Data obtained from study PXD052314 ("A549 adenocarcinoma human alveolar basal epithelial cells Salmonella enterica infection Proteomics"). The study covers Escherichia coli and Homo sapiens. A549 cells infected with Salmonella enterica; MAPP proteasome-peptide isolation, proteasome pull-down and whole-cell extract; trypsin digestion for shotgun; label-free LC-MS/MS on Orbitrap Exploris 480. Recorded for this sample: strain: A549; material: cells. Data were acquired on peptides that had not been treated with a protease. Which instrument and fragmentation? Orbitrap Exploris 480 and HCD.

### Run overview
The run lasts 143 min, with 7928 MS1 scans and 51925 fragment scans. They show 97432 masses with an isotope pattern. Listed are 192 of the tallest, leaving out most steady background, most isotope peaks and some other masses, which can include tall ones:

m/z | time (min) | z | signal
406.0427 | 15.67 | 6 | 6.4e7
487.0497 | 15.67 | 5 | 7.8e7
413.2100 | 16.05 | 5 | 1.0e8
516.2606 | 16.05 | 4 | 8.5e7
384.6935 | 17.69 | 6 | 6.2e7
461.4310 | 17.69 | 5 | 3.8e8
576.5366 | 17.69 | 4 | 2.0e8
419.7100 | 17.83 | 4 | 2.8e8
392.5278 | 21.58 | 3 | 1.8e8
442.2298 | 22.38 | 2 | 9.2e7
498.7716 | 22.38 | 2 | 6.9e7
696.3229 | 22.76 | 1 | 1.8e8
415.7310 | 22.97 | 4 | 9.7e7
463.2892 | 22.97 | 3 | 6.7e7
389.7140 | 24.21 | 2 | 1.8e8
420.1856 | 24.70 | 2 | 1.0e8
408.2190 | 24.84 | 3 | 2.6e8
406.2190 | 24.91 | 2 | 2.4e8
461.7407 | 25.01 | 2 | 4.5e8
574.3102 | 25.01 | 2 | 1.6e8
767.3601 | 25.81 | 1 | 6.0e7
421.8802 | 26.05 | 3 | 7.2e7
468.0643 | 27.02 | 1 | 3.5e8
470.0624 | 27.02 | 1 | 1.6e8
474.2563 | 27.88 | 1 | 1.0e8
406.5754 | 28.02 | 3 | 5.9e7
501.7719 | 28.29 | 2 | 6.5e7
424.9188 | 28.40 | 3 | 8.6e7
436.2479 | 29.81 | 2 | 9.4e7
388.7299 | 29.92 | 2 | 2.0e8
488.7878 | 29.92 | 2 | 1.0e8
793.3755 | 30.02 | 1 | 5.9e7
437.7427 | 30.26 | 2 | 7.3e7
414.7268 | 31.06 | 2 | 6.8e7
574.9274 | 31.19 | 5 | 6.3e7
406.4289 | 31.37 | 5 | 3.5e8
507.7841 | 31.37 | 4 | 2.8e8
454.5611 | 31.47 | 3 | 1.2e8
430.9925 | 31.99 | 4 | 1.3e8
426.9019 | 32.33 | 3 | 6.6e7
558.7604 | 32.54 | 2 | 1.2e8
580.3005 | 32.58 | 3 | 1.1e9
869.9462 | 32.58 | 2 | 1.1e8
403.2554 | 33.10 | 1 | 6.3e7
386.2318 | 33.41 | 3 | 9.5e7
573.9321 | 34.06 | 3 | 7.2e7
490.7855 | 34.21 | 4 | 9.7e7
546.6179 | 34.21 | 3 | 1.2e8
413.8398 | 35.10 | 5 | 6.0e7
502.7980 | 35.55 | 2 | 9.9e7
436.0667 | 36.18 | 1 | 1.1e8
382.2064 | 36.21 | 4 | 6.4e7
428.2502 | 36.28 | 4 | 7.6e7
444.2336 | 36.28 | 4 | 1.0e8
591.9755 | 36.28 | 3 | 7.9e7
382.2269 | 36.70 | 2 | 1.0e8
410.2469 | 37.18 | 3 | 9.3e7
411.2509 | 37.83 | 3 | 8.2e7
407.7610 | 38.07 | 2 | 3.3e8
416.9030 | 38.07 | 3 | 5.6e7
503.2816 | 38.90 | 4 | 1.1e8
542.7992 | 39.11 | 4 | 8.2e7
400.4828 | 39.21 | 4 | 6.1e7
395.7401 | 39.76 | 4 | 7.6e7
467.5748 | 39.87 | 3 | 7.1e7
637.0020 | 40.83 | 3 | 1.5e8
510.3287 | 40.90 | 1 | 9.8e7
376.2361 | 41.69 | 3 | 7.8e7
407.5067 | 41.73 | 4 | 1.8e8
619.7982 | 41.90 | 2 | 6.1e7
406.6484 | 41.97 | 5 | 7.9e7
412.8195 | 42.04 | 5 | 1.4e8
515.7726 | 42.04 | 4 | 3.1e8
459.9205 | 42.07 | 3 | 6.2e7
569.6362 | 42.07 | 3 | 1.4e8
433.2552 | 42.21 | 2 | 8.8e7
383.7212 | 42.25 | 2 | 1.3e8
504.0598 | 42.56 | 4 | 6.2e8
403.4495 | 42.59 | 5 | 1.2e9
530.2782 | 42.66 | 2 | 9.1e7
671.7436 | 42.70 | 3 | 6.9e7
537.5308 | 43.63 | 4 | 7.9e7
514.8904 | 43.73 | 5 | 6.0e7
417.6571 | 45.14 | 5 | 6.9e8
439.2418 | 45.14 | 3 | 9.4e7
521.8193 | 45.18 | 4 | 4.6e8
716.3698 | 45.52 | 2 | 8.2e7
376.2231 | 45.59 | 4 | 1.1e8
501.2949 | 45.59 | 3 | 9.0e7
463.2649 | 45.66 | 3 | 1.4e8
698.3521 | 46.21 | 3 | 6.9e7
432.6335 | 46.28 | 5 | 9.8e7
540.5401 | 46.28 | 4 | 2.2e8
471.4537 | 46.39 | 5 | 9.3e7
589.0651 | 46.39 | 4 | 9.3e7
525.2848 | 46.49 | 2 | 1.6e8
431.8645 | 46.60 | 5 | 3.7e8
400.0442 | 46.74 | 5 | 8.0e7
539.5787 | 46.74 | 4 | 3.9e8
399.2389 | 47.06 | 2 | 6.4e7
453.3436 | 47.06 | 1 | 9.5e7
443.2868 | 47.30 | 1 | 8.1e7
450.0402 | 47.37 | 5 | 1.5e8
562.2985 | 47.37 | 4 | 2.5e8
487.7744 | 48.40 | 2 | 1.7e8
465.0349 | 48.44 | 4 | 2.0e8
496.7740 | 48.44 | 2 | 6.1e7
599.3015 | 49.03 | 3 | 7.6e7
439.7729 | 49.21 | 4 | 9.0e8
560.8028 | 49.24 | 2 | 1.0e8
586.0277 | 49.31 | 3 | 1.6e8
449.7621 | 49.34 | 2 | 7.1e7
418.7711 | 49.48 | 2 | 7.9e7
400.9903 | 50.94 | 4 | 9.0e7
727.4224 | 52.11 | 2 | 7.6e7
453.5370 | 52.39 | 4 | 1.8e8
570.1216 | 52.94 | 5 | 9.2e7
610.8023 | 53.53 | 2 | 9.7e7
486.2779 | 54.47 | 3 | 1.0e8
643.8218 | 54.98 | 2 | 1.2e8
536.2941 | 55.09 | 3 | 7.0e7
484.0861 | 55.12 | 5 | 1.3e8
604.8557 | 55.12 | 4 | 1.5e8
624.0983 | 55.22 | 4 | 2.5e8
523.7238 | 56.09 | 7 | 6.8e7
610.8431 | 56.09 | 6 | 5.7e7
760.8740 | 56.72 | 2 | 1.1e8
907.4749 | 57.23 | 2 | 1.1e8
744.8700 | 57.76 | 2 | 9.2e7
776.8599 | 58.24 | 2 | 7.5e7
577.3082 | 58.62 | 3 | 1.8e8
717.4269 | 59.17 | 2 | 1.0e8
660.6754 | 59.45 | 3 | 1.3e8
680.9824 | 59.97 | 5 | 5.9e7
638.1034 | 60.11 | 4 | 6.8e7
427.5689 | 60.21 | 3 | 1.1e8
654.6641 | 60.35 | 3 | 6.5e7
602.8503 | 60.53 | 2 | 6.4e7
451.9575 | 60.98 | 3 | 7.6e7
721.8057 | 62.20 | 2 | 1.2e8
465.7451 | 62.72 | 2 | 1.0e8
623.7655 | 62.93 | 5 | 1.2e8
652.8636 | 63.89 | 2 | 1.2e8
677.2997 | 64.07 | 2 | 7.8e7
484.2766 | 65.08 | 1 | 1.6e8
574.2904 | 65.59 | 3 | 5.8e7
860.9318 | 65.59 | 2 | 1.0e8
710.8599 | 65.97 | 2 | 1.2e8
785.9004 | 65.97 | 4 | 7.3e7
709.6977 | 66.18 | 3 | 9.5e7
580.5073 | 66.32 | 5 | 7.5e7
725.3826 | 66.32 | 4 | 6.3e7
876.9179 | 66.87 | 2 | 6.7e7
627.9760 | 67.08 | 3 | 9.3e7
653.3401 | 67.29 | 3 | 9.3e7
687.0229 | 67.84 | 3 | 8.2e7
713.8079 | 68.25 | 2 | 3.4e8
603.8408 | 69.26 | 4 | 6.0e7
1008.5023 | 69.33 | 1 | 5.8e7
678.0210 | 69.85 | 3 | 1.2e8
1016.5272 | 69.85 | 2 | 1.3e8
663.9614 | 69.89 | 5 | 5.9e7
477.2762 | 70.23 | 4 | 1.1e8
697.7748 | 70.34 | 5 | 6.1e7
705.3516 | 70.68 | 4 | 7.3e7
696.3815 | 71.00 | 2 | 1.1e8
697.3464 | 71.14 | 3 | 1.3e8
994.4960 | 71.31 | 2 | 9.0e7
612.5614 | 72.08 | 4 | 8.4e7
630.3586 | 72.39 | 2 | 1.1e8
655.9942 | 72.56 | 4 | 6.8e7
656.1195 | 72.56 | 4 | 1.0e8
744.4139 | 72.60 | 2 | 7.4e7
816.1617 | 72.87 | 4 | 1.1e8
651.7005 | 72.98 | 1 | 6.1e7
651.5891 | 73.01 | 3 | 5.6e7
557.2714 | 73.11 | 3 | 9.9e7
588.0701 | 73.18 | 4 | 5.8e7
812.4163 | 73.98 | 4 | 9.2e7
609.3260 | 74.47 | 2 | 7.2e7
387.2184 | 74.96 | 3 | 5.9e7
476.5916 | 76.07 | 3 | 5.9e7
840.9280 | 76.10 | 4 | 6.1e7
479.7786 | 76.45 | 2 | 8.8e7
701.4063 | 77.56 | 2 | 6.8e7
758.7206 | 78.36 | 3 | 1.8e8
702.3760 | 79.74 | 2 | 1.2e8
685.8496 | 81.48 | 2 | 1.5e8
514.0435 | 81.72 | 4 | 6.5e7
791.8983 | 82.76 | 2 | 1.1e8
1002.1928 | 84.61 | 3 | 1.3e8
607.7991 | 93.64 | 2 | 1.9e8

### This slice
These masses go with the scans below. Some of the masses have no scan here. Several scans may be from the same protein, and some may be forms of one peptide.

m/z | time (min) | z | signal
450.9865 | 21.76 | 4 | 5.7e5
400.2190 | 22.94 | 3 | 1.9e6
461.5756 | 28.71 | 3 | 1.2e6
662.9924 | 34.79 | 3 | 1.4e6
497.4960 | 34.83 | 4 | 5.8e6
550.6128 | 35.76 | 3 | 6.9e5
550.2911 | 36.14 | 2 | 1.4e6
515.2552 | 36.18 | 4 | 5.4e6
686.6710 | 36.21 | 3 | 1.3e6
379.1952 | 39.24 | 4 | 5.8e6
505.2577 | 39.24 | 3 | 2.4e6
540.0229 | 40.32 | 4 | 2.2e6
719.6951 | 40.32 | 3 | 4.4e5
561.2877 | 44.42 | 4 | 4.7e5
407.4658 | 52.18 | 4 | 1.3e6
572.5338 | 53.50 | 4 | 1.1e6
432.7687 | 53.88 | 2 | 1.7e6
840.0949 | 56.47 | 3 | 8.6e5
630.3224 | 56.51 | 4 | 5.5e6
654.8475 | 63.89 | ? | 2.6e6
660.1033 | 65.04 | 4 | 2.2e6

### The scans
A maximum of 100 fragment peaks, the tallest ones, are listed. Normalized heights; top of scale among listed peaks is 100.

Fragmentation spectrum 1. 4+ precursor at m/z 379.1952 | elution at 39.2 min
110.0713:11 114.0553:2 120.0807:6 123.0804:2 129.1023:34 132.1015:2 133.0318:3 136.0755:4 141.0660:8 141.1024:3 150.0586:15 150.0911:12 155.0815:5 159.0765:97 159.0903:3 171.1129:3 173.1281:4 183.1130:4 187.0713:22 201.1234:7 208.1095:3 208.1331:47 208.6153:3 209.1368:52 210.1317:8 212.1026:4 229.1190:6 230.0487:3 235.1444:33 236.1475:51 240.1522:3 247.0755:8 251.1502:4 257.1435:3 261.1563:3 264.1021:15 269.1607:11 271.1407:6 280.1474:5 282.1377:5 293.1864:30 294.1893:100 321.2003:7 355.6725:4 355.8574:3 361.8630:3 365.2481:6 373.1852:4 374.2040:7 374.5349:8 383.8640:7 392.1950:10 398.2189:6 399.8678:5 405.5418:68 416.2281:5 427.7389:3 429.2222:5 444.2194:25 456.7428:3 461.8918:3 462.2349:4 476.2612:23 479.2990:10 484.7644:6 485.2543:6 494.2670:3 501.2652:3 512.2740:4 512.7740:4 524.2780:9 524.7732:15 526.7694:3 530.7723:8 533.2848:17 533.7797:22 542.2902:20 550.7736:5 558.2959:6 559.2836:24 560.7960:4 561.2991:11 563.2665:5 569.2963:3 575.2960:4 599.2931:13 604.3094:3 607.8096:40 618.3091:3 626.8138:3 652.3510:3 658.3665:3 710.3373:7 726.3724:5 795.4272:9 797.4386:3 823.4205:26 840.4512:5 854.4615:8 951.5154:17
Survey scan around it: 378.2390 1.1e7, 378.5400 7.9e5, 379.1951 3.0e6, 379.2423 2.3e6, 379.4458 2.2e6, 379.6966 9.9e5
Top candidate: IDAPGHRDFIKNM
Certainty: confident
Fragment ions: y10+++ (405.5418); y10++ (607.8096); y9++ (559.2836); y1 (150.0586); y2 (264.1021); y10-NH3++ (599.2931); Imm-H (110.0713); y3 (392.1950); y8++ (530.7723); y2-NH3 (247.0755); a2 (201.1234); internal PGHRDF (710.3373); b2 (229.1190); Imm-F (120.0807); internal PGHRD (563.2665); y11+++ (429.2222); y9-NH3++ (550.7736); y5 (652.3510)

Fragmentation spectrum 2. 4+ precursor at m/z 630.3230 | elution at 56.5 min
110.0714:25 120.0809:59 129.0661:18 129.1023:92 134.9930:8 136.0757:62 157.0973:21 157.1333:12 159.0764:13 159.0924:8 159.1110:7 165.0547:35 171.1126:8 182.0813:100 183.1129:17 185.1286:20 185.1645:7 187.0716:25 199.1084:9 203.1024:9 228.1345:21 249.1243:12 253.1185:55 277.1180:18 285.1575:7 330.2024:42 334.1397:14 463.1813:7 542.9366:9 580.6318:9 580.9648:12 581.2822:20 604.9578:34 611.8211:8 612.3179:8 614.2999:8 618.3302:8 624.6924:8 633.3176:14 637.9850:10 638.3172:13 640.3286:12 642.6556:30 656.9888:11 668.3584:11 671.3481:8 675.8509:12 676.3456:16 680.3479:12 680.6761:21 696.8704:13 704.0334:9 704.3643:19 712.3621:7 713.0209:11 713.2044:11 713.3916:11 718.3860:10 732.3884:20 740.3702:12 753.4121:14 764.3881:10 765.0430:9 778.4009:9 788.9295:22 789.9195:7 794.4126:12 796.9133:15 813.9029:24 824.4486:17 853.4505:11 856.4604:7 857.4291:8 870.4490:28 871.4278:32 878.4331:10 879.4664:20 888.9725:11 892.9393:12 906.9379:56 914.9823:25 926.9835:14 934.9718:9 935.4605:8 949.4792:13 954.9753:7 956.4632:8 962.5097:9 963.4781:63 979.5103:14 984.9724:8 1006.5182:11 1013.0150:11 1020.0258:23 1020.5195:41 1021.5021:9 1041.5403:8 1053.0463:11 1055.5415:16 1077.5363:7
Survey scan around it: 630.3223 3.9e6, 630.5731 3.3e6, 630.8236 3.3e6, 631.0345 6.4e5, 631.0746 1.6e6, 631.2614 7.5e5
Top candidate: AGVGEFEAGISKNGQTREHALLAY
Certainty: confident
Fragment ions: y1 (182.0813); Imm-Y (136.0757); Imm-F (120.0809); y2 (253.1185); y16-H2O++ (870.4490); Imm-H (110.0714); y17++ (914.9823); b3 (228.1345); b20+++ (680.6761); y16++ (879.4664); b2 (129.0661); y18++ (979.5103); internal GEF (334.1397); y14++ (794.4126); b19+++ (656.9888); y19++ (1053.0463); y21+++ (764.3881); b19++ (984.9724); b4 (285.1575); internal GEFE (463.1813)

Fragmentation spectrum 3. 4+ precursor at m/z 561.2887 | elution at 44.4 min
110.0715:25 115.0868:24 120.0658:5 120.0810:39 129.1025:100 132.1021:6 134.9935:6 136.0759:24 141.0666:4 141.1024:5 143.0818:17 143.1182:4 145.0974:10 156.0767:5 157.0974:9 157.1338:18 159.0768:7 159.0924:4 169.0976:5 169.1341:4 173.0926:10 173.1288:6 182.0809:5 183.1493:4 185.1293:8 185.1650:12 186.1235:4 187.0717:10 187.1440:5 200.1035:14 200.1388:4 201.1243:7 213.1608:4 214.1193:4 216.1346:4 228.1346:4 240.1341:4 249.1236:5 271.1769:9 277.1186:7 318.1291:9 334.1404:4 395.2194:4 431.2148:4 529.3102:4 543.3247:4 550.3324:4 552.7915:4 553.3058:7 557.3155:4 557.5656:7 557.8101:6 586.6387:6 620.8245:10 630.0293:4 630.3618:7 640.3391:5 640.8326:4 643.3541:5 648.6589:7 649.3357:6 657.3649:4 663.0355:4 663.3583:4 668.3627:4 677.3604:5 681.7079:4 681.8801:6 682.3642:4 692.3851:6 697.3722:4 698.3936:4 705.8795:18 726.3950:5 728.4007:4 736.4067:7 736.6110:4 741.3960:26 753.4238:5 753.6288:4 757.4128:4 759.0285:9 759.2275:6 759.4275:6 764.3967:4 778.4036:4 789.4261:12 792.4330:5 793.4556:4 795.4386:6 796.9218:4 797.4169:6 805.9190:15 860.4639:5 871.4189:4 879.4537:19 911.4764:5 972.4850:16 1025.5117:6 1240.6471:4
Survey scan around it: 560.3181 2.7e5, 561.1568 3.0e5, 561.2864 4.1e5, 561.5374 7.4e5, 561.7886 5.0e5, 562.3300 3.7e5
Top candidate: AAGVGEFEAGISKNGQTREHAL
Certainty: probable
Fragment ions: Imm-F (120.0810); y14++ (741.3960); Imm-H (110.0715); a2 (115.0868); y16++ (879.4537); y13++ (705.8795); b2 (143.0818); y18++ (972.4850); y15++ (805.9190); b3 (200.1035); y11++ (620.8245); y2-H2O (185.1293); y18+++ (648.6589); y16+++ (586.6387); y9 (1025.5117); y1 (132.1021); y6 (726.3950); y8 (911.4764); y12++ (677.3604); internal GVG (214.1193); internal AGV (228.1346); y11 (1240.6471); y13-NH3++ (697.3722); internal GEF (334.1404); y12-H2O++ (668.3627)

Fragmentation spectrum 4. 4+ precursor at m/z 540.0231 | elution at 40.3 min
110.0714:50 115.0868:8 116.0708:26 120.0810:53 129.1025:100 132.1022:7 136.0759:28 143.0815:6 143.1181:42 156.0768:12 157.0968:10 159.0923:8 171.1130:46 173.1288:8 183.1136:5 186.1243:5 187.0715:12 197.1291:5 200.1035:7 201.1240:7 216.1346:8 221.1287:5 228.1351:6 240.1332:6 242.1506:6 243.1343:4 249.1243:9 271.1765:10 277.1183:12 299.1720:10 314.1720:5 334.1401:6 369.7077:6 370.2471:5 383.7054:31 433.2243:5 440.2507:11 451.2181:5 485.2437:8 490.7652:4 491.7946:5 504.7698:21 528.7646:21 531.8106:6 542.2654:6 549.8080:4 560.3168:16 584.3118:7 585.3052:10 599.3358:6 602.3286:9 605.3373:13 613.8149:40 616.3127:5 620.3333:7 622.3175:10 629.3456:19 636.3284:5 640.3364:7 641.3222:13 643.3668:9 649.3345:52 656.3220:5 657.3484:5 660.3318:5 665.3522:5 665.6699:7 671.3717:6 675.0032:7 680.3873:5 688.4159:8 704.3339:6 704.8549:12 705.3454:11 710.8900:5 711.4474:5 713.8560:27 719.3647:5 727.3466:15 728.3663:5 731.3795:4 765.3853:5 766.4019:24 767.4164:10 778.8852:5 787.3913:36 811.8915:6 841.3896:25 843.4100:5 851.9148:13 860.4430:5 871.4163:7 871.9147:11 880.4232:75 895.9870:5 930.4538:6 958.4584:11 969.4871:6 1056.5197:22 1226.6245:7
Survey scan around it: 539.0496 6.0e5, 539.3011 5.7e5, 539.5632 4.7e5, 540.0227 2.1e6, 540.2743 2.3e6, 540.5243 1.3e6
Top candidate: VAAGVGEFEAGISKNGQTREH
Certainty: confident
Fragment ions: internal GV-CO (129.1025); y16++ (880.4232); Imm-F (120.0810); y12++ (649.3345); Imm-H (110.0714); b2 (171.1130); a2 (143.1181); y11++ (613.8149); y14++ (787.3913); y13++ (713.8560); y7 (841.3896); y9 (1056.5197); y9++ (528.7646); y6 (727.3466); y15++ (851.9148); internal GE (187.0715); y1 (156.0768); y13-H2O++ (704.8549); internal EF (277.1183); y16-NH3++ (871.9147); y13-NH3++ (705.3454); y18++ (958.4584); b4 (299.1720); internal GV (157.0968); y10++ (585.3052); a4 (271.1765); internal EF-CO (249.1243); y8++ (485.2437); internal AA-CO (115.0868); internal SK (216.1346); internal IS-CO (173.1288); internal AAG (200.1035); internal IS (201.1240); y16-H2O++ (871.4163); y12-H2O++ (640.3364); y11 (1226.6245); b7 (584.3118); internal AA (143.0815); b3 (242.1506); y8 (969.4871); internal AGV (228.1351); y4 (542.2654); internal GEF (334.1401); y14-NH3++ (778.8852); y12+++ (433.2243); internal IS-H2O (183.1136); b8 (731.3795)

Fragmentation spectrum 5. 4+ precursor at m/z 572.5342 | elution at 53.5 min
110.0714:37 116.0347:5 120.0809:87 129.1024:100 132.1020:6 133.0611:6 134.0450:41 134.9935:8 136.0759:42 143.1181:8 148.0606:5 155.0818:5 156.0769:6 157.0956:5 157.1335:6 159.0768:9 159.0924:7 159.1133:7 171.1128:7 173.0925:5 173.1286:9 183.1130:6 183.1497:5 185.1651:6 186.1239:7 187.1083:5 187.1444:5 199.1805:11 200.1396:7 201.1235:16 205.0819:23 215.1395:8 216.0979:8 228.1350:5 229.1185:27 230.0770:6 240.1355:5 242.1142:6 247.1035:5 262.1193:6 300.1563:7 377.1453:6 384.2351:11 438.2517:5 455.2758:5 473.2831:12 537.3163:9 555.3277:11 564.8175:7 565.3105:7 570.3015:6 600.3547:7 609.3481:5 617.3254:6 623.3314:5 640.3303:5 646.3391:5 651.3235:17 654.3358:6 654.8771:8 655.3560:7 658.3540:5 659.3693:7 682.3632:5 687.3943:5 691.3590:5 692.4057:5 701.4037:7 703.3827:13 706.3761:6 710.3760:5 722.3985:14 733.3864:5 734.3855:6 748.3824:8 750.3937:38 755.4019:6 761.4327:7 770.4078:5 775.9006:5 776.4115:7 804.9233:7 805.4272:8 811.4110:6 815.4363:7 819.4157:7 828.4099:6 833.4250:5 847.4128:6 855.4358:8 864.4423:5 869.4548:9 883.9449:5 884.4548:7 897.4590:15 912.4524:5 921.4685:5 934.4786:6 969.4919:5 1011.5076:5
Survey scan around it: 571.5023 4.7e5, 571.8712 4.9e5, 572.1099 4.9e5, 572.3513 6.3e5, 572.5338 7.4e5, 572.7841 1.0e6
Top candidate: IDAPGHRDFIKNMITGTSQAD
Certainty: probable
Fragment ions: Imm-F (120.0809); y1 (134.0450); Imm-H (110.0714); b2 (229.1185); y2 (205.0819); a2 (201.1235); b13++ (748.3824); b15++ (855.4358); b14++ isotope (805.4272); b3 (300.1563); b14++ (804.9233); b17++ (934.4786); b11-NH3++ (617.3254); b17+++ (623.3314); b16++ (883.9449); b18-NH3++ (969.4919); y1-H2O (116.0347)

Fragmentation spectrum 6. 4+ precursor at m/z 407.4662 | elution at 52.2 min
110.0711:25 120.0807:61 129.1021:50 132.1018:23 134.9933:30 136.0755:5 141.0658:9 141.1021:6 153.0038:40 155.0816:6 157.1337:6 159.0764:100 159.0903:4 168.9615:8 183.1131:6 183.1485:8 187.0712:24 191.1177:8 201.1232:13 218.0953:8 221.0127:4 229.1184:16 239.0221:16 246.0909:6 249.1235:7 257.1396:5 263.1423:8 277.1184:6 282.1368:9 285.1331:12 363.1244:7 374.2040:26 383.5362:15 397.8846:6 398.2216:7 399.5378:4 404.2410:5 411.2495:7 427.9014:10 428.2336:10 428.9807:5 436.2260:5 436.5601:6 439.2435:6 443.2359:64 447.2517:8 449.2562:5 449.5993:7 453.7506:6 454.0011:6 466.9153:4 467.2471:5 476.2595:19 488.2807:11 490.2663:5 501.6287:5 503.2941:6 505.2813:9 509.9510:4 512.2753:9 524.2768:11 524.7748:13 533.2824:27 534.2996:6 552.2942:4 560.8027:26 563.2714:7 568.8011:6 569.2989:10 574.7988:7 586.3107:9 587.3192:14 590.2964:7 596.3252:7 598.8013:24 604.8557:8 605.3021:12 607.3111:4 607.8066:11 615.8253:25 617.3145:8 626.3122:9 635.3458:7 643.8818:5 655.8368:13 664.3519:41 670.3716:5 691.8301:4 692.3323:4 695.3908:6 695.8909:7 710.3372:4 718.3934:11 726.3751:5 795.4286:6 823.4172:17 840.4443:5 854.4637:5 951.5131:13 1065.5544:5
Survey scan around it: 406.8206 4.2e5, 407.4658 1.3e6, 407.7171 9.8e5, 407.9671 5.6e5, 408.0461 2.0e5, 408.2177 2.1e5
Relative to scan 1, this peptide measures about 113.08 Da heavier. Recurring here: scan 1's b2. Moved by the same mass, divided by the ion's charge: scan 1's y1 to 263.1423 (y2 here), y3 to 505.2813 (y4 here), y8++ to 587.3192 (y9++ here), y9++ to 615.8253 (y10++ here), y10++ to 664.3519 (y11++ here).
Top candidate: IDAPGHRDFIKNMI
Certainty: confident
Fragment ions: y11+++ (443.2359); Imm-F (120.0807); y11++ (664.3519); y10++ (615.8253); Imm-H (110.0711); y1 (132.1018); b2 (229.1184); y9++ (587.3192); y11-NH3++ (655.8368); a2 (201.1232); y4 (505.2813); y2 (263.1423); internal PGHRD (563.2714); y12+++ isotope (467.2471); y12+++ (466.9153); y10-NH3++ (607.3111); internal PGHRDF (710.3372)

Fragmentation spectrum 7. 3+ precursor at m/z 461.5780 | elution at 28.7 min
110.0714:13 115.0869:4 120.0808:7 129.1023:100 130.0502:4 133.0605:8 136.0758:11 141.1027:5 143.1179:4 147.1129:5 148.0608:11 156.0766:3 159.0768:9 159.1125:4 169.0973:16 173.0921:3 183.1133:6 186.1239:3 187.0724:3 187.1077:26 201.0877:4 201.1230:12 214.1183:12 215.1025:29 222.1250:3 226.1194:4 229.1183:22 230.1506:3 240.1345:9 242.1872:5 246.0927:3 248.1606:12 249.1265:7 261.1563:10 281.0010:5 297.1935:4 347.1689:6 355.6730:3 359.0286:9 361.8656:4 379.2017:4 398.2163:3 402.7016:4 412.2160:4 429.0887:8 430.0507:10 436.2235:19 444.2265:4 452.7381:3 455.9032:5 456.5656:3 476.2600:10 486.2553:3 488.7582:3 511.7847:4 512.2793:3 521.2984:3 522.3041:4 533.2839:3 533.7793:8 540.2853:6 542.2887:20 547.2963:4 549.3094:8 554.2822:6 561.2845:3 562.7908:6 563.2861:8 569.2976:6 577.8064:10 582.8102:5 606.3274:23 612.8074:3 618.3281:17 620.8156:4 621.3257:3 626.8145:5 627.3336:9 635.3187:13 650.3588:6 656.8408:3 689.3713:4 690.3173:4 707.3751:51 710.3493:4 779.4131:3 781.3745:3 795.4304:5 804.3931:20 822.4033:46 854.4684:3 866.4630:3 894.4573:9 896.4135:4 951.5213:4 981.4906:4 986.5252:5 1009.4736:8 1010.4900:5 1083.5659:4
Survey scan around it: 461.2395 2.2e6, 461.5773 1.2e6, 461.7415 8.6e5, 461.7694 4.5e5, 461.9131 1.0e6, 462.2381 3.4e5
Relative to scan 1, this peptide measures about 131.04 Da lighter. The peaks in common include that scan's b2. Moved by the same mass, divided by the ion's charge: that scan's y2 to 133.0605 (y1 here), y3 to 261.1563 (y2 here), y10++ to 542.2887 (y9++ here).
Top candidate: IDAPGHRDFIKN
Certainty: confident
Fragment ions: b2 (229.1183); y9++ (542.2887); b5-H2O (436.2235); y5-H2O (618.3281); Imm-H (110.0714); y11++ (635.3187); a2 (201.1230); y2 (261.1563); y10++ (577.8064); y9-NH3++ (533.7793); y1 (133.0605); b9 (1009.4736); Imm-F (120.0808); y10-NH3++ (569.2976); precursor-NH3+++ (455.9032); y11-NH3++ (626.8145); y8 (986.5252); internal APG (226.1194); b4-H2O (379.2017); a9 (981.4906); y9 (1083.5659); y9-H2O++ (533.2839)
Probably mixed in: VDTGIGMTK (2+), giving y1 (147.1129); b2 (215.1025); y2 (248.1606); b5 (486.2553); y5 (549.3094); y6 (606.3274); y7 (707.3751); y8 (822.4033)

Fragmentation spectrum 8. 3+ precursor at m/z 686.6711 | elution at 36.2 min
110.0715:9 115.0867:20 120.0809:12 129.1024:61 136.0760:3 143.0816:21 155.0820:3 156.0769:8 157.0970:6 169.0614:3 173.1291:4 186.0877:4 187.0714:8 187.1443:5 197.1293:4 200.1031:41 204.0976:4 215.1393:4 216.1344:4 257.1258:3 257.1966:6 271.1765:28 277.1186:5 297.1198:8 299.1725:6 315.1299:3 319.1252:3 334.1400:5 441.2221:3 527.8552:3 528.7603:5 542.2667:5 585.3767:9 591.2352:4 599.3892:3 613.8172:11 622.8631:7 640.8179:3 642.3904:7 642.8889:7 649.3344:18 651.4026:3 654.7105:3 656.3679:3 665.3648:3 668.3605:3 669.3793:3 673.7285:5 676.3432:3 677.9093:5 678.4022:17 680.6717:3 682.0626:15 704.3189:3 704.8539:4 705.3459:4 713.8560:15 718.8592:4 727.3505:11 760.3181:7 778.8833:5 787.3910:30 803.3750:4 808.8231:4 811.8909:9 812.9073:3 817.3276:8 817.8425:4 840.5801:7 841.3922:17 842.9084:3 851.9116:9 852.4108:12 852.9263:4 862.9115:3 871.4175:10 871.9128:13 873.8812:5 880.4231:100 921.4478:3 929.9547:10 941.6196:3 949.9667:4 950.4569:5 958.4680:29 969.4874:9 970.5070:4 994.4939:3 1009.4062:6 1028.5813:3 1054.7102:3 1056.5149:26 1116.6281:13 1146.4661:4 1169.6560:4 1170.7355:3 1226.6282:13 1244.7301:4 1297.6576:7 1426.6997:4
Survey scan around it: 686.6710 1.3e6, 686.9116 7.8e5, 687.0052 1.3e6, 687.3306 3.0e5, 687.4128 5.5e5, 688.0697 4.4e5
Compared with scan 4, the neutral mass is about 99.07 Da lighter. The peaks in common include scan 4's y11, y11++, y12++, y13++, y14++, y15++, y16++ and y18++. Shifted by that mass: that scan's b3 to 143.0816 (b2 here), b4 to 200.1031 (b3 here).
Top candidate: AAGVGEFEAGISKNGQTREH
Certainty: confident
Fragment ions: y16++ (880.4231); internal GV-CO (129.1024); b3 (200.1031); y14++ (787.3910); y18++ (958.4680); a4 (271.1765); y9 (1056.5149); b2 (143.0816); a2 (115.0867); y12++ (649.3344); y7 (841.3922); y13++ (713.8560); y16-NH3++ (871.9128); y11 (1226.6282); Imm-F (120.0809); y15++ isotope (852.4108); y11++ (613.8172); y6 (727.3505); y17++ (929.9547); y16-H2O++ (871.4175); y15++ (851.9116); Imm-H (110.0715); y8 (969.4874); internal GE (187.0714); y1 (156.0769); y12 (1297.6576); b4 (299.1725); internal GV (157.0970); internal EF (277.1186); y4 (542.2667); internal GEF (334.1400); y14-NH3++ (778.8833); y9++ (528.7603); y13-H2O++ (704.8539); internal GQ (186.0877); y13-NH3++ (705.3459); y13 (1426.6997); internal SK (216.1344); internal GE-H2O (169.0614); y12-NH3++ (640.8179); y17-NH3++ (921.4478); precursor-H2O+++ (680.6717); y3 (441.2221); y15-H2O++ (842.9084)

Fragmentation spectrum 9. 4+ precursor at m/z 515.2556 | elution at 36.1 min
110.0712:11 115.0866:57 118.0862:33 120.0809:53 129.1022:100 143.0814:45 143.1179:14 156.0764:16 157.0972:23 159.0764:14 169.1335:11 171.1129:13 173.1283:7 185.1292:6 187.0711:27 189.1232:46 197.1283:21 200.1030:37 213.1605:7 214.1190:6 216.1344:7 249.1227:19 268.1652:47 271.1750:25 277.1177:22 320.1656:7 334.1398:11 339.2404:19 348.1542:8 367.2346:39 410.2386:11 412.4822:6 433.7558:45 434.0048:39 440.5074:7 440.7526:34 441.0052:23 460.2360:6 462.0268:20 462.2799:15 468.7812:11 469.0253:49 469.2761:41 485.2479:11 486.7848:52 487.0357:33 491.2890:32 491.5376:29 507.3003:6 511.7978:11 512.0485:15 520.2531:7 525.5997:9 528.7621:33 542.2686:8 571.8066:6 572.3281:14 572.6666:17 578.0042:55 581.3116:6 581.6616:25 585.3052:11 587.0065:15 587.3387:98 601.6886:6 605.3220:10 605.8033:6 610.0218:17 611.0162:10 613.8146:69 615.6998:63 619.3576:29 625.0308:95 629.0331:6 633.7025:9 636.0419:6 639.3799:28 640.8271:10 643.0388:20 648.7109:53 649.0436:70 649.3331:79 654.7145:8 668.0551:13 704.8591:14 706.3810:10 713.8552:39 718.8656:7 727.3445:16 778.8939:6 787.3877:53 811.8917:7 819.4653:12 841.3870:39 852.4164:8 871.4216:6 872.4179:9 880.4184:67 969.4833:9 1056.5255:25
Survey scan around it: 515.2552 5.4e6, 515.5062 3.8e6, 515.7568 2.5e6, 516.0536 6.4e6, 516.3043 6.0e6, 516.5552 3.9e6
The same neutral mass as scan 8, at another charge and at about the same time. Shared peaks include scan 8's y8, y9, y9++, y11++, y12++, y13++, y14++ and y16++.
Top candidate: AAGVGEFEAGISKNGQTREH
Certainty: confident
Fragment ions: y12++ (649.3331); y11++ (613.8146); y16++ (880.4184); a2 (115.0866); y14++ (787.3877); Imm-F (120.0809); b2 (143.0814); y7 (841.3870); y13++ (713.8552); b3 (200.1030); y9++ (528.7621); y9 (1056.5255); y6 (727.3445); y1 (156.0764); internal GEF (334.1398); y8++ (485.2479); Imm-H (110.0712); y10++ (585.3052); y12-NH3++ (640.8271); y8 (969.4833); y4 (542.2686); internal FEA (348.1542); y9-NH3++ (520.2531); internal GVG (214.1190); y16-H2O++ (871.4216)

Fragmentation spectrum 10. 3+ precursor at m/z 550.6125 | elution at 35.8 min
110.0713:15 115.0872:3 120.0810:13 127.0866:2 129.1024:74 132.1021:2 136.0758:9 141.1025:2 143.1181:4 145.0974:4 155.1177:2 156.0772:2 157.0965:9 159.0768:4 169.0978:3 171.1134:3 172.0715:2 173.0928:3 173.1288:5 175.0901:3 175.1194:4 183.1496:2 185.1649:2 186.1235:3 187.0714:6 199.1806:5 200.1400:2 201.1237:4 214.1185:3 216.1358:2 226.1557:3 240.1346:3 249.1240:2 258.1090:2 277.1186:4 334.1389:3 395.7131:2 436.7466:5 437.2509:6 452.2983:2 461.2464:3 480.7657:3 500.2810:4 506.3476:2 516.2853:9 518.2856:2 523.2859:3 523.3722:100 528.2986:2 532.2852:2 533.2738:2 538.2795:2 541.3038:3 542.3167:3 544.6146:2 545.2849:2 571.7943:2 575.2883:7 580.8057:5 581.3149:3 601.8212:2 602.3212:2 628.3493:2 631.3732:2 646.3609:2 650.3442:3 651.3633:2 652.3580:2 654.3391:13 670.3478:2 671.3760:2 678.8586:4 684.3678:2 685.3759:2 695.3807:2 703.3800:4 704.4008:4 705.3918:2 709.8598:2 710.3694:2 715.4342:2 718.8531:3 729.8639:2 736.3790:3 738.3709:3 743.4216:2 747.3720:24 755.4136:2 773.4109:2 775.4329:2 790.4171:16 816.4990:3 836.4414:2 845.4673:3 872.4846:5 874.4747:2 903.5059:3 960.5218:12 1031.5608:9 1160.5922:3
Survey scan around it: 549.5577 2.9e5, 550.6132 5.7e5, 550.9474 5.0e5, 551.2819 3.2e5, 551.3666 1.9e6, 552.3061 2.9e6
Top candidate: GVGEFEAGISKNGQTR
Certainty: confident
Fragment ions: a2 (129.1024); y14++ (747.3720); y7 (790.4171); Imm-F (120.0810); y12++ (654.3391); y9 (960.5218); y10 (1031.5608); b2 (157.0965); y10++ (516.2853); y5 (575.2883); internal GE (187.0714); y11++ (580.8057); internal IS-CO (173.1288); internal EF (277.1186); y1 (175.1194); y6 (703.3800); internal IS (201.1237); internal GI-CO (143.1181); internal GE-CO (159.0768); y8 (903.5059); b3 (214.1185); y9++ (480.7657); y13++ (718.8531); y4 (461.2464); internal GEF (334.1389); y11 (1160.5922); internal GI (171.1134); a3 (186.1235); internal NG (172.0715); y11-H2O++ (571.7943); internal EF-CO (249.1240); y6-H2O (685.3759); precursor-H2O+++ (544.6146); b11++ (538.2795); internal EAG (258.1090); y13-H2O++ (709.8598); y7++ (395.7131); internal SK (216.1358)

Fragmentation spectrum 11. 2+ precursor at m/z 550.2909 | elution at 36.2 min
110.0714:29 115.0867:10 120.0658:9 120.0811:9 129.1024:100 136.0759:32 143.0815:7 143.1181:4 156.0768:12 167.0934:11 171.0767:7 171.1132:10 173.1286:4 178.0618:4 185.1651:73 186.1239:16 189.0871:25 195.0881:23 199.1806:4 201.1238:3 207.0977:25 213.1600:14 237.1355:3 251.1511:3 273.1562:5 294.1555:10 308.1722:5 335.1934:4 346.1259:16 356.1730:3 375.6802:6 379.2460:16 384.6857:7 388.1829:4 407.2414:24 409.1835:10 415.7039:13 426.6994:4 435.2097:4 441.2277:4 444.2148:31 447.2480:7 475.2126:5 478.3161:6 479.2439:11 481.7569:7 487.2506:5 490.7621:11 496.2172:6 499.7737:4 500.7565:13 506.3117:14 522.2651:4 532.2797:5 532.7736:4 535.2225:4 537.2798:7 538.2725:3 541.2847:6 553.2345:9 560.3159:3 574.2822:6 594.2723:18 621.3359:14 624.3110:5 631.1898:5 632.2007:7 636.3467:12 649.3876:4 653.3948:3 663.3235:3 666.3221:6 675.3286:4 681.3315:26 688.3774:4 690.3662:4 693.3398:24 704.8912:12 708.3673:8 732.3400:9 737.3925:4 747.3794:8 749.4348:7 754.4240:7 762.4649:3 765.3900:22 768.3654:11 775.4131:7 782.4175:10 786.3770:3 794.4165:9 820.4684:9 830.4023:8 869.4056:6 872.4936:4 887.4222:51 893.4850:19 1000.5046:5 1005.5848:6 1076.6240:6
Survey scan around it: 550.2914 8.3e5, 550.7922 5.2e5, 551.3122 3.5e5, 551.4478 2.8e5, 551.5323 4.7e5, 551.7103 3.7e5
Top candidate: VIGHVDSGKST
Certainty: confident
Fragment ions: a2 (185.1651); y9 (887.4222); y9++ (444.2148); Imm-H (110.0714); y2 (207.0977); y2-H2O (189.0871); b4 (407.2414); y7 (693.3398); internal GH (195.0881); b8 (765.3900); b9 (893.4850); y6 (594.2723); a4 (379.2460); internal GK (186.1239); b2 (213.1600); b5 (506.3117); b6 (621.3359); y10++ (500.7565); y8++ (415.7039); b10++ (490.7621); internal GH-CO (167.0934); y5 (479.2439); internal IG (171.1132); internal GHV (294.1555); internal GHVD (409.1835); y1 (120.0658); b8-H2O (747.3794); b7 (708.3673); y8 (830.4023); b9++ (447.2480); b10-H2O++ (481.7569); a5 (478.3161); precursor-H2O++ (541.2847); y9-H2O (869.4056); internal SGK (273.1562); y10 (1000.5046); internal IGH (308.1722); a8 (737.3925); internal IG-CO (143.1181); internal DSGK (388.1829); y7-H2O (675.3286); y3 (335.1934); y9-H2O++ (435.2097); internal HV (237.1355)
Probably mixed in: AAVCTKAGKAIVSRQF (3+), giving b2 (143.0815); y4 (537.2798); y5 (636.3467); y6 (749.4348); y7 (820.4684); y9 (1005.5848); y10 (1076.6240)

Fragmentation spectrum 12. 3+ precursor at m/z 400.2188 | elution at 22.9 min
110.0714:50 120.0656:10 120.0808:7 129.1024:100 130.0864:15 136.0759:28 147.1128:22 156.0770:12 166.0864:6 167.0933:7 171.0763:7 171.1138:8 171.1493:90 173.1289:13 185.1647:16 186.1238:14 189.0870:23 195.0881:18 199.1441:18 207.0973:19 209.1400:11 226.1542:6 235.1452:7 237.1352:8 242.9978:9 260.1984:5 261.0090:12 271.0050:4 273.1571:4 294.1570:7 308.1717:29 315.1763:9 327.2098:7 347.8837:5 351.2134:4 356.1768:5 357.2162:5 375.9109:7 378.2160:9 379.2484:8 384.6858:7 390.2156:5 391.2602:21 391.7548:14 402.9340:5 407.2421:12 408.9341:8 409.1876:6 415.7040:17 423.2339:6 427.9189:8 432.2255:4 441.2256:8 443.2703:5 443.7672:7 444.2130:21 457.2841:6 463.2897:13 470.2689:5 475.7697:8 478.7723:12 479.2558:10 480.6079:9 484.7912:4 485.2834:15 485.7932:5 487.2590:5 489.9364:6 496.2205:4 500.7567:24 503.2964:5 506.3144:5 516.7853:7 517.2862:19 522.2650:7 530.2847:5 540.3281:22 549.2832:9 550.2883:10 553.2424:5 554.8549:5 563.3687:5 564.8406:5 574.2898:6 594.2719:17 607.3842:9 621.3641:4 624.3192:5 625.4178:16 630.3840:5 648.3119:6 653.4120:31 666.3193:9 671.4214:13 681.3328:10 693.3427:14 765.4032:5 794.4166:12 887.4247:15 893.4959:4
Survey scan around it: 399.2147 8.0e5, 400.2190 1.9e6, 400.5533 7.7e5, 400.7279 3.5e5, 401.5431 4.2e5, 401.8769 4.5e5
Compared with scan 11, this peptide measures about 99.07 Da heavier. The peaks in common include that scan's y1, y2, y6, y7, y8++, y9, y9++ and y10++. Shifted by that mass: that scan's b4 to 506.3144 (b5 here).
Top candidate: VVIGHVDSGKST
Certainty: confident
Fragment ions: a2 (171.1493); Imm-H (110.0714); internal IGH (308.1717); y10++ (500.7567); y2-H2O (189.0870); y9++ (444.2130); y2 (207.0973); b2 (199.1441); y6 (594.2719); y8++ (415.7040); y9 (887.4247); y7 (693.3427); internal VIGH (407.2421); y1 (120.0656); y11++ (550.2883); internal GHV (294.1570); b5 (506.3144); internal SGK (273.1571)

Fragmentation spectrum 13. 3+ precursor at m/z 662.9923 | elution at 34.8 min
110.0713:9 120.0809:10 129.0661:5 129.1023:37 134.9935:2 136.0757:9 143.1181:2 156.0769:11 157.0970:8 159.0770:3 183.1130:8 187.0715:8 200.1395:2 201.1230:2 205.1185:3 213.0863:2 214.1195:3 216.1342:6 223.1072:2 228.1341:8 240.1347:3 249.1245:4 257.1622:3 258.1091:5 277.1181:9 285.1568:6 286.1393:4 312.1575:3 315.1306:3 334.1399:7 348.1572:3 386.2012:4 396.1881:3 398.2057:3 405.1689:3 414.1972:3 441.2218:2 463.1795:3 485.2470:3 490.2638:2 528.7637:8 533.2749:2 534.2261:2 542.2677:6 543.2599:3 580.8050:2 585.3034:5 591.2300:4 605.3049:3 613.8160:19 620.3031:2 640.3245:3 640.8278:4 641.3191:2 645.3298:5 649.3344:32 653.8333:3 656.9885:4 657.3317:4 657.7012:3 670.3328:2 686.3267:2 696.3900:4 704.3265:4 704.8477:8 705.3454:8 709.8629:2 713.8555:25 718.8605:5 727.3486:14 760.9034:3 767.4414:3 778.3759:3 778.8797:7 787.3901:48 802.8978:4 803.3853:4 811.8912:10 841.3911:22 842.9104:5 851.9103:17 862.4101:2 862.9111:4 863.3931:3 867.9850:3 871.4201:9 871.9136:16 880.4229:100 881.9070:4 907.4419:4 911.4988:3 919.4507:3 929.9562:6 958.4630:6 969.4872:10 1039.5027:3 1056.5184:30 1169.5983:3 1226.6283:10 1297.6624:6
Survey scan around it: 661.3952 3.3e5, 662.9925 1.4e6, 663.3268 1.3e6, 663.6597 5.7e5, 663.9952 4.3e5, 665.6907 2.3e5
Relative to scan 8, the neutral mass is about 71.04 Da lighter. Shared peaks include scan 8's y12, y12++, y13++, y14++, y15++, y16++, y17++ and y18++. Shifted by that mass: that scan's b3 to 129.0661 (b2 here), b4 to 228.1341 (b3 here).
Top candidate: AGVGEFEAGISKNGQTREH
Certainty: confident
Fragment ions: y16++ (880.4229); y14++ (787.3901); internal GV-CO (129.1023); y12++ (649.3344); y9 (1056.5184); y13++ (713.8555); y7 (841.3911); y11++ (613.8160); y15++ (851.9103); y16-NH3++ (871.9136); y6 (727.3486); y1 (156.0769); y11 (1226.6283); y8 (969.4872); Imm-F (120.0809); y16-H2O++ (871.4201); Imm-H (110.0713); internal EF (277.1181); internal GE (187.0715); y9++ (528.7637); y13-NH3++ (705.3454); internal GV (157.0970); y13-H2O++ (704.8477); b3 (228.1341); internal IS-H2O (183.1130); internal GEF (334.1399); y14-NH3++ (778.8797); y18++ (958.4630); y12 (1297.6624); y4 (542.2677); y17++ (929.9562); b4 (285.1568); internal SK (216.1342); b2 (129.0661); internal EAG (258.1091); y10++ (585.3034); internal VGE (286.1393); a5 (386.2012); internal EF-CO (249.1245); b18-H2O++ (907.4419); precursor-H2O+++ (656.9885); b5 (414.1972); internal FEA (348.1572); a4 (257.1622); y10 (1169.5983); internal GE-CO (159.0770); internal GEFE (463.1795); internal GVG (214.1195); y11-NH3++ (605.3049); y8++ (485.2470); b6-H2O (543.2599); y12-H2O++ (640.3245); b5-H2O (396.1881); internal IS (201.1230); y3 (441.2218); a3 (200.1395); y17+++ (620.3031); y5 (670.3328)

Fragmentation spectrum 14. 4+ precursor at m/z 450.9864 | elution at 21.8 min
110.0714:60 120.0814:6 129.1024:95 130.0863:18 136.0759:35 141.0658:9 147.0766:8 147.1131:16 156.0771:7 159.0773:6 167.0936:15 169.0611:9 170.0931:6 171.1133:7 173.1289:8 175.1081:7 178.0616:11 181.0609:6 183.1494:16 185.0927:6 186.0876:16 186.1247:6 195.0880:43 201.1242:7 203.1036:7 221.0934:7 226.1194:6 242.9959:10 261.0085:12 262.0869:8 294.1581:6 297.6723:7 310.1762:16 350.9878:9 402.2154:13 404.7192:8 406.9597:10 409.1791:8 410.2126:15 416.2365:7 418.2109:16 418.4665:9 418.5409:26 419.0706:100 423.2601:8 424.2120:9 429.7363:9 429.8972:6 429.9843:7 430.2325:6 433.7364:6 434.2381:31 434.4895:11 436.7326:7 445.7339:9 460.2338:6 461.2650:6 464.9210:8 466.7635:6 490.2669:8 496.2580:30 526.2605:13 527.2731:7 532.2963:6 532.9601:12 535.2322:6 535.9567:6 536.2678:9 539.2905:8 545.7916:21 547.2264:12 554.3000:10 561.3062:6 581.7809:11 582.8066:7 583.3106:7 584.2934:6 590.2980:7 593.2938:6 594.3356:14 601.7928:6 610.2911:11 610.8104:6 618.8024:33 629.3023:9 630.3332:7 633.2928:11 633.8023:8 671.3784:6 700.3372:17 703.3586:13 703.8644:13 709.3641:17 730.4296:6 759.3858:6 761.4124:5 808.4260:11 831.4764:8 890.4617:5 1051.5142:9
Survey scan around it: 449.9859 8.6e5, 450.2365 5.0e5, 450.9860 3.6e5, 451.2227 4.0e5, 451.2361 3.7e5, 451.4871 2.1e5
Top candidate: GHVDSGKSTTTGHLIYK
Certainty: confident
Fragment ions: y1-H2O (129.1024); Imm-H (110.0714); b2 (195.0880); Imm-Y (136.0759); y1-NH3 (130.0863); y2 (310.1762); y1 (147.1131); a2 (167.0936); b13++ (633.2928); b4 (409.1791); y7 (831.4764); y3 (423.2601); y13+++ (464.9210); y2-NH3++ (147.0766); y16++++ (436.7326); y7++ (416.2365); y8++ (466.7635); y6 (730.4296); b3 (294.1581); b14+++ (460.2338); b6-H2O (535.2322)

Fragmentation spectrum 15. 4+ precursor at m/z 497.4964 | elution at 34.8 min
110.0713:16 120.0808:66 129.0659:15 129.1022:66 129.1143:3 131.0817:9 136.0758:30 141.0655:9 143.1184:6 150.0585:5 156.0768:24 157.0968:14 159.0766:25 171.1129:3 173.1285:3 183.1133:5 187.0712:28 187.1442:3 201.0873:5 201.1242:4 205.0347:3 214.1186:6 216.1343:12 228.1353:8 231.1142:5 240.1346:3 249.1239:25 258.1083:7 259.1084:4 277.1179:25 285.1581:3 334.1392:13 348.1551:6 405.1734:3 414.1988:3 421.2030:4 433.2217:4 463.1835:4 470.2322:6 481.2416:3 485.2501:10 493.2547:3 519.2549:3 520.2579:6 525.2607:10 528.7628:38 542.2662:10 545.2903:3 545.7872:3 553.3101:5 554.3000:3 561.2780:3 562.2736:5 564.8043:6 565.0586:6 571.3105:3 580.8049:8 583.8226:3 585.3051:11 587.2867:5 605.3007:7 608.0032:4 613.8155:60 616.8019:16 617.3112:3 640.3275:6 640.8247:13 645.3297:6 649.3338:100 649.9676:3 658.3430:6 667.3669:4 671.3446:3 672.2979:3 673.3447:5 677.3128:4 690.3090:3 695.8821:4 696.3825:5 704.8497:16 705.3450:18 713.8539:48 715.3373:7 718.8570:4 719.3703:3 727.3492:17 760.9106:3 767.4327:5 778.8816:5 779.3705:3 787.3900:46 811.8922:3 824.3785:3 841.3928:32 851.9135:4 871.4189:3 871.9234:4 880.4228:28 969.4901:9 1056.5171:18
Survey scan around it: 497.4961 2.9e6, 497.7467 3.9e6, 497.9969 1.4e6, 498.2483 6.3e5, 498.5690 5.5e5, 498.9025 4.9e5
The same neutral mass as scan 13, at another charge and at about the same time. Recurring here: that scan's y9, y9++, y10++, y11++, y12++, y13++, y14++ and y16++.
Top candidate: AGVGEFEAGISKNGQTREH
Certainty: confident
Fragment ions: y12++ (649.3338); Imm-F (120.0808); internal GV-CO (129.1022); y11++ (613.8155); y13++ (713.8539); y14++ (787.3900); y9++ (528.7628); y7 (841.3928); y16++ (880.4228); internal GE (187.0712); internal EF (277.1179); internal GE-CO (159.0766); internal EF-CO (249.1239); y1 (156.0768); y9 (1056.5171); y13-NH3++ (705.3450); y6 (727.3492); Imm-H (110.0713); y13-H2O++ (704.8497); b2 (129.0659); internal GV (157.0968); y12-NH3++ (640.8247); internal GEF (334.1392); internal SK (216.1343); y10++ (585.3051); y14+++ (525.2607); y4 (542.2662); y8++ (485.2501); y8 (969.4901); b3 (228.1353); y11-NH3++ (605.3007); internal EAG (258.1083); internal GI-CO (143.1184); y12-H2O++ (640.3275); internal GVG (214.1186); internal FEA (348.1551); internal EA (201.0873); y16+++ (587.2867); y14-NH3++ (778.8816); internal IS-H2O (183.1133); y16-H2O++ isotope (871.9234); y12+++ (433.2217); internal IS (201.1242); y7++ (421.2030); internal GEFE (463.1835); internal EF-H2O (259.1084); b4 (285.1581); b5 (414.1988); internal GI (171.1129); internal IS-CO (173.1285); y16-H2O++ (871.4189); b7-H2O (672.2979); Imm-R (129.1143); b7 (690.3090)

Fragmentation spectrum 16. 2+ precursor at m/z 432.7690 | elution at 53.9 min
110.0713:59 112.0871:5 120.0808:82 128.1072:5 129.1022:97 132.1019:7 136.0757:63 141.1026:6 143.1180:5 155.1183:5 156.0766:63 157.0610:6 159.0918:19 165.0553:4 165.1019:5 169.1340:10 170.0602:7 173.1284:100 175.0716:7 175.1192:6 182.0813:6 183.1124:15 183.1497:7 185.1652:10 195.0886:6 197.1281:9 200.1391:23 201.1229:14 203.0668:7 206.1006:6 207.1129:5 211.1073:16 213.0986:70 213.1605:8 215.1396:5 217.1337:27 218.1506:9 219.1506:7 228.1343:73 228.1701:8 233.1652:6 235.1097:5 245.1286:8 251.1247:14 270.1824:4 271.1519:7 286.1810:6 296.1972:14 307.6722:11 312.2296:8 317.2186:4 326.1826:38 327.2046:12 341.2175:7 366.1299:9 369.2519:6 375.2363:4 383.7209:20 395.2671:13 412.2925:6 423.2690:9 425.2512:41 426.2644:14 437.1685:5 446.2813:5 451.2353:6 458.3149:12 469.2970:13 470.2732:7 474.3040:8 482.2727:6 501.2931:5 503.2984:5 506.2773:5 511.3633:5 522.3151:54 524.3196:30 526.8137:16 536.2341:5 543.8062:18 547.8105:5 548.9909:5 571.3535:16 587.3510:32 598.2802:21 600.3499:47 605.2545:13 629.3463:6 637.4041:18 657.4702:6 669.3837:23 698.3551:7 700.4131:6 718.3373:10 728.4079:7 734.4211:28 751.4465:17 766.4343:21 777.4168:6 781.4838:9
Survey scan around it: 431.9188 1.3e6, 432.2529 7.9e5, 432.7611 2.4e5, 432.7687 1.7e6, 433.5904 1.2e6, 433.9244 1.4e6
Top candidate: INIVVIGH
Certainty: confident
Fragment ions: b2 (228.1343); y2 (213.0986); y1 (156.0766); Imm-H (110.0713); y4 (425.2512); y3 (326.1826); y5 (524.3196); y7-NH3 (734.4211); a2 (200.1391); y6 (637.4041); y7 (751.4465); b2-NH3 (211.1073); internal NIV (327.2046); internal IVV (312.2296); b3 (341.2175); y2-H2O (195.0886); internal VVIG (369.2519); internal VIG (270.1824)
Probably mixed in: VFDRPLPVSRL (3+), giving y1 (132.1019); y3 (375.2363); y4 (474.3040); y5 (571.3535); b6 (728.4079)

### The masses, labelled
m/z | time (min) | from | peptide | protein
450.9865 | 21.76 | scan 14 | GHVDSGKSTTTGHLIYK | EEF1A1 (or a close relative)
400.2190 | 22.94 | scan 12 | VVIGHVDSGKST | EEF1A1 (or a close relative)
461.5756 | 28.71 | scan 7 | IDAPGHRDFIKN | EEF1A1 (or a close relative)
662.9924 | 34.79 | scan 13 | AGVGEFEAGISKNGQTREH | EEF1A1 (or a close relative)
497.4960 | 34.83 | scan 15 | AGVGEFEAGISKNGQTREH | EEF1A1 (or a close relative)
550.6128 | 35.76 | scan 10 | GVGEFEAGISKNGQTR | EEF1A1 (or a close relative)
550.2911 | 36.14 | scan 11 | VIGHVDSGKST | EEF1A1 (or a close relative)
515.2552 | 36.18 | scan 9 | AAGVGEFEAGISKNGQTREH | EEF1A1 (or a close relative)
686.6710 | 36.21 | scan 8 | AAGVGEFEAGISKNGQTREH | EEF1A1 (or a close relative)
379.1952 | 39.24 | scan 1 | IDAPGHRDFIKNM | EEF1A1 (or a close relative)
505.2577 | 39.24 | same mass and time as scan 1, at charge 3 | IDAPGHRDFIKNM | EEF1A1 (or a close relative)
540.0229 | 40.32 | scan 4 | VAAGVGEFEAGISKNGQTREH | EEF1A1 (or a close relative)
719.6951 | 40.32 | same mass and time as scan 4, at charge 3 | VAAGVGEFEAGISKNGQTREH | EEF1A1 (or a close relative)
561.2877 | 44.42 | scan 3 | AAGVGEFEAGISKNGQTREHAL | EEF1A1 (or a close relative)
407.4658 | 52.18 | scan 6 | IDAPGHRDFIKNMI | EEF1A1 (or a close relative)
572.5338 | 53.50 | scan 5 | IDAPGHRDFIKNMITGTSQAD | EEF1A1 (or a close relative)
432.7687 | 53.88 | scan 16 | INIVVIGH | EEF1A1 (or a close relative)
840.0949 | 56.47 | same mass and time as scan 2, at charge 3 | AGVGEFEAGISKNGQTREHALLAY | EEF1A1 (or a close relative)
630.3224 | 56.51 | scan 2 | AGVGEFEAGISKNGQTREHALLAY | EEF1A1 (or a close relative)
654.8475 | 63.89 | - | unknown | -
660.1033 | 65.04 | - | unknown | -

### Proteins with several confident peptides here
- Scans 1, 2, 3, 4, 5, 6, 7, 8, 9, 10, 11, 12, 13, 14, 15 and 16: 14 peptides of Elongation factor 1-alpha 1 (EEF1A1, P68104). These scans cover residues 8-30, 90-110 and 116-141 of its 462 residues. Each could also come from a close relative.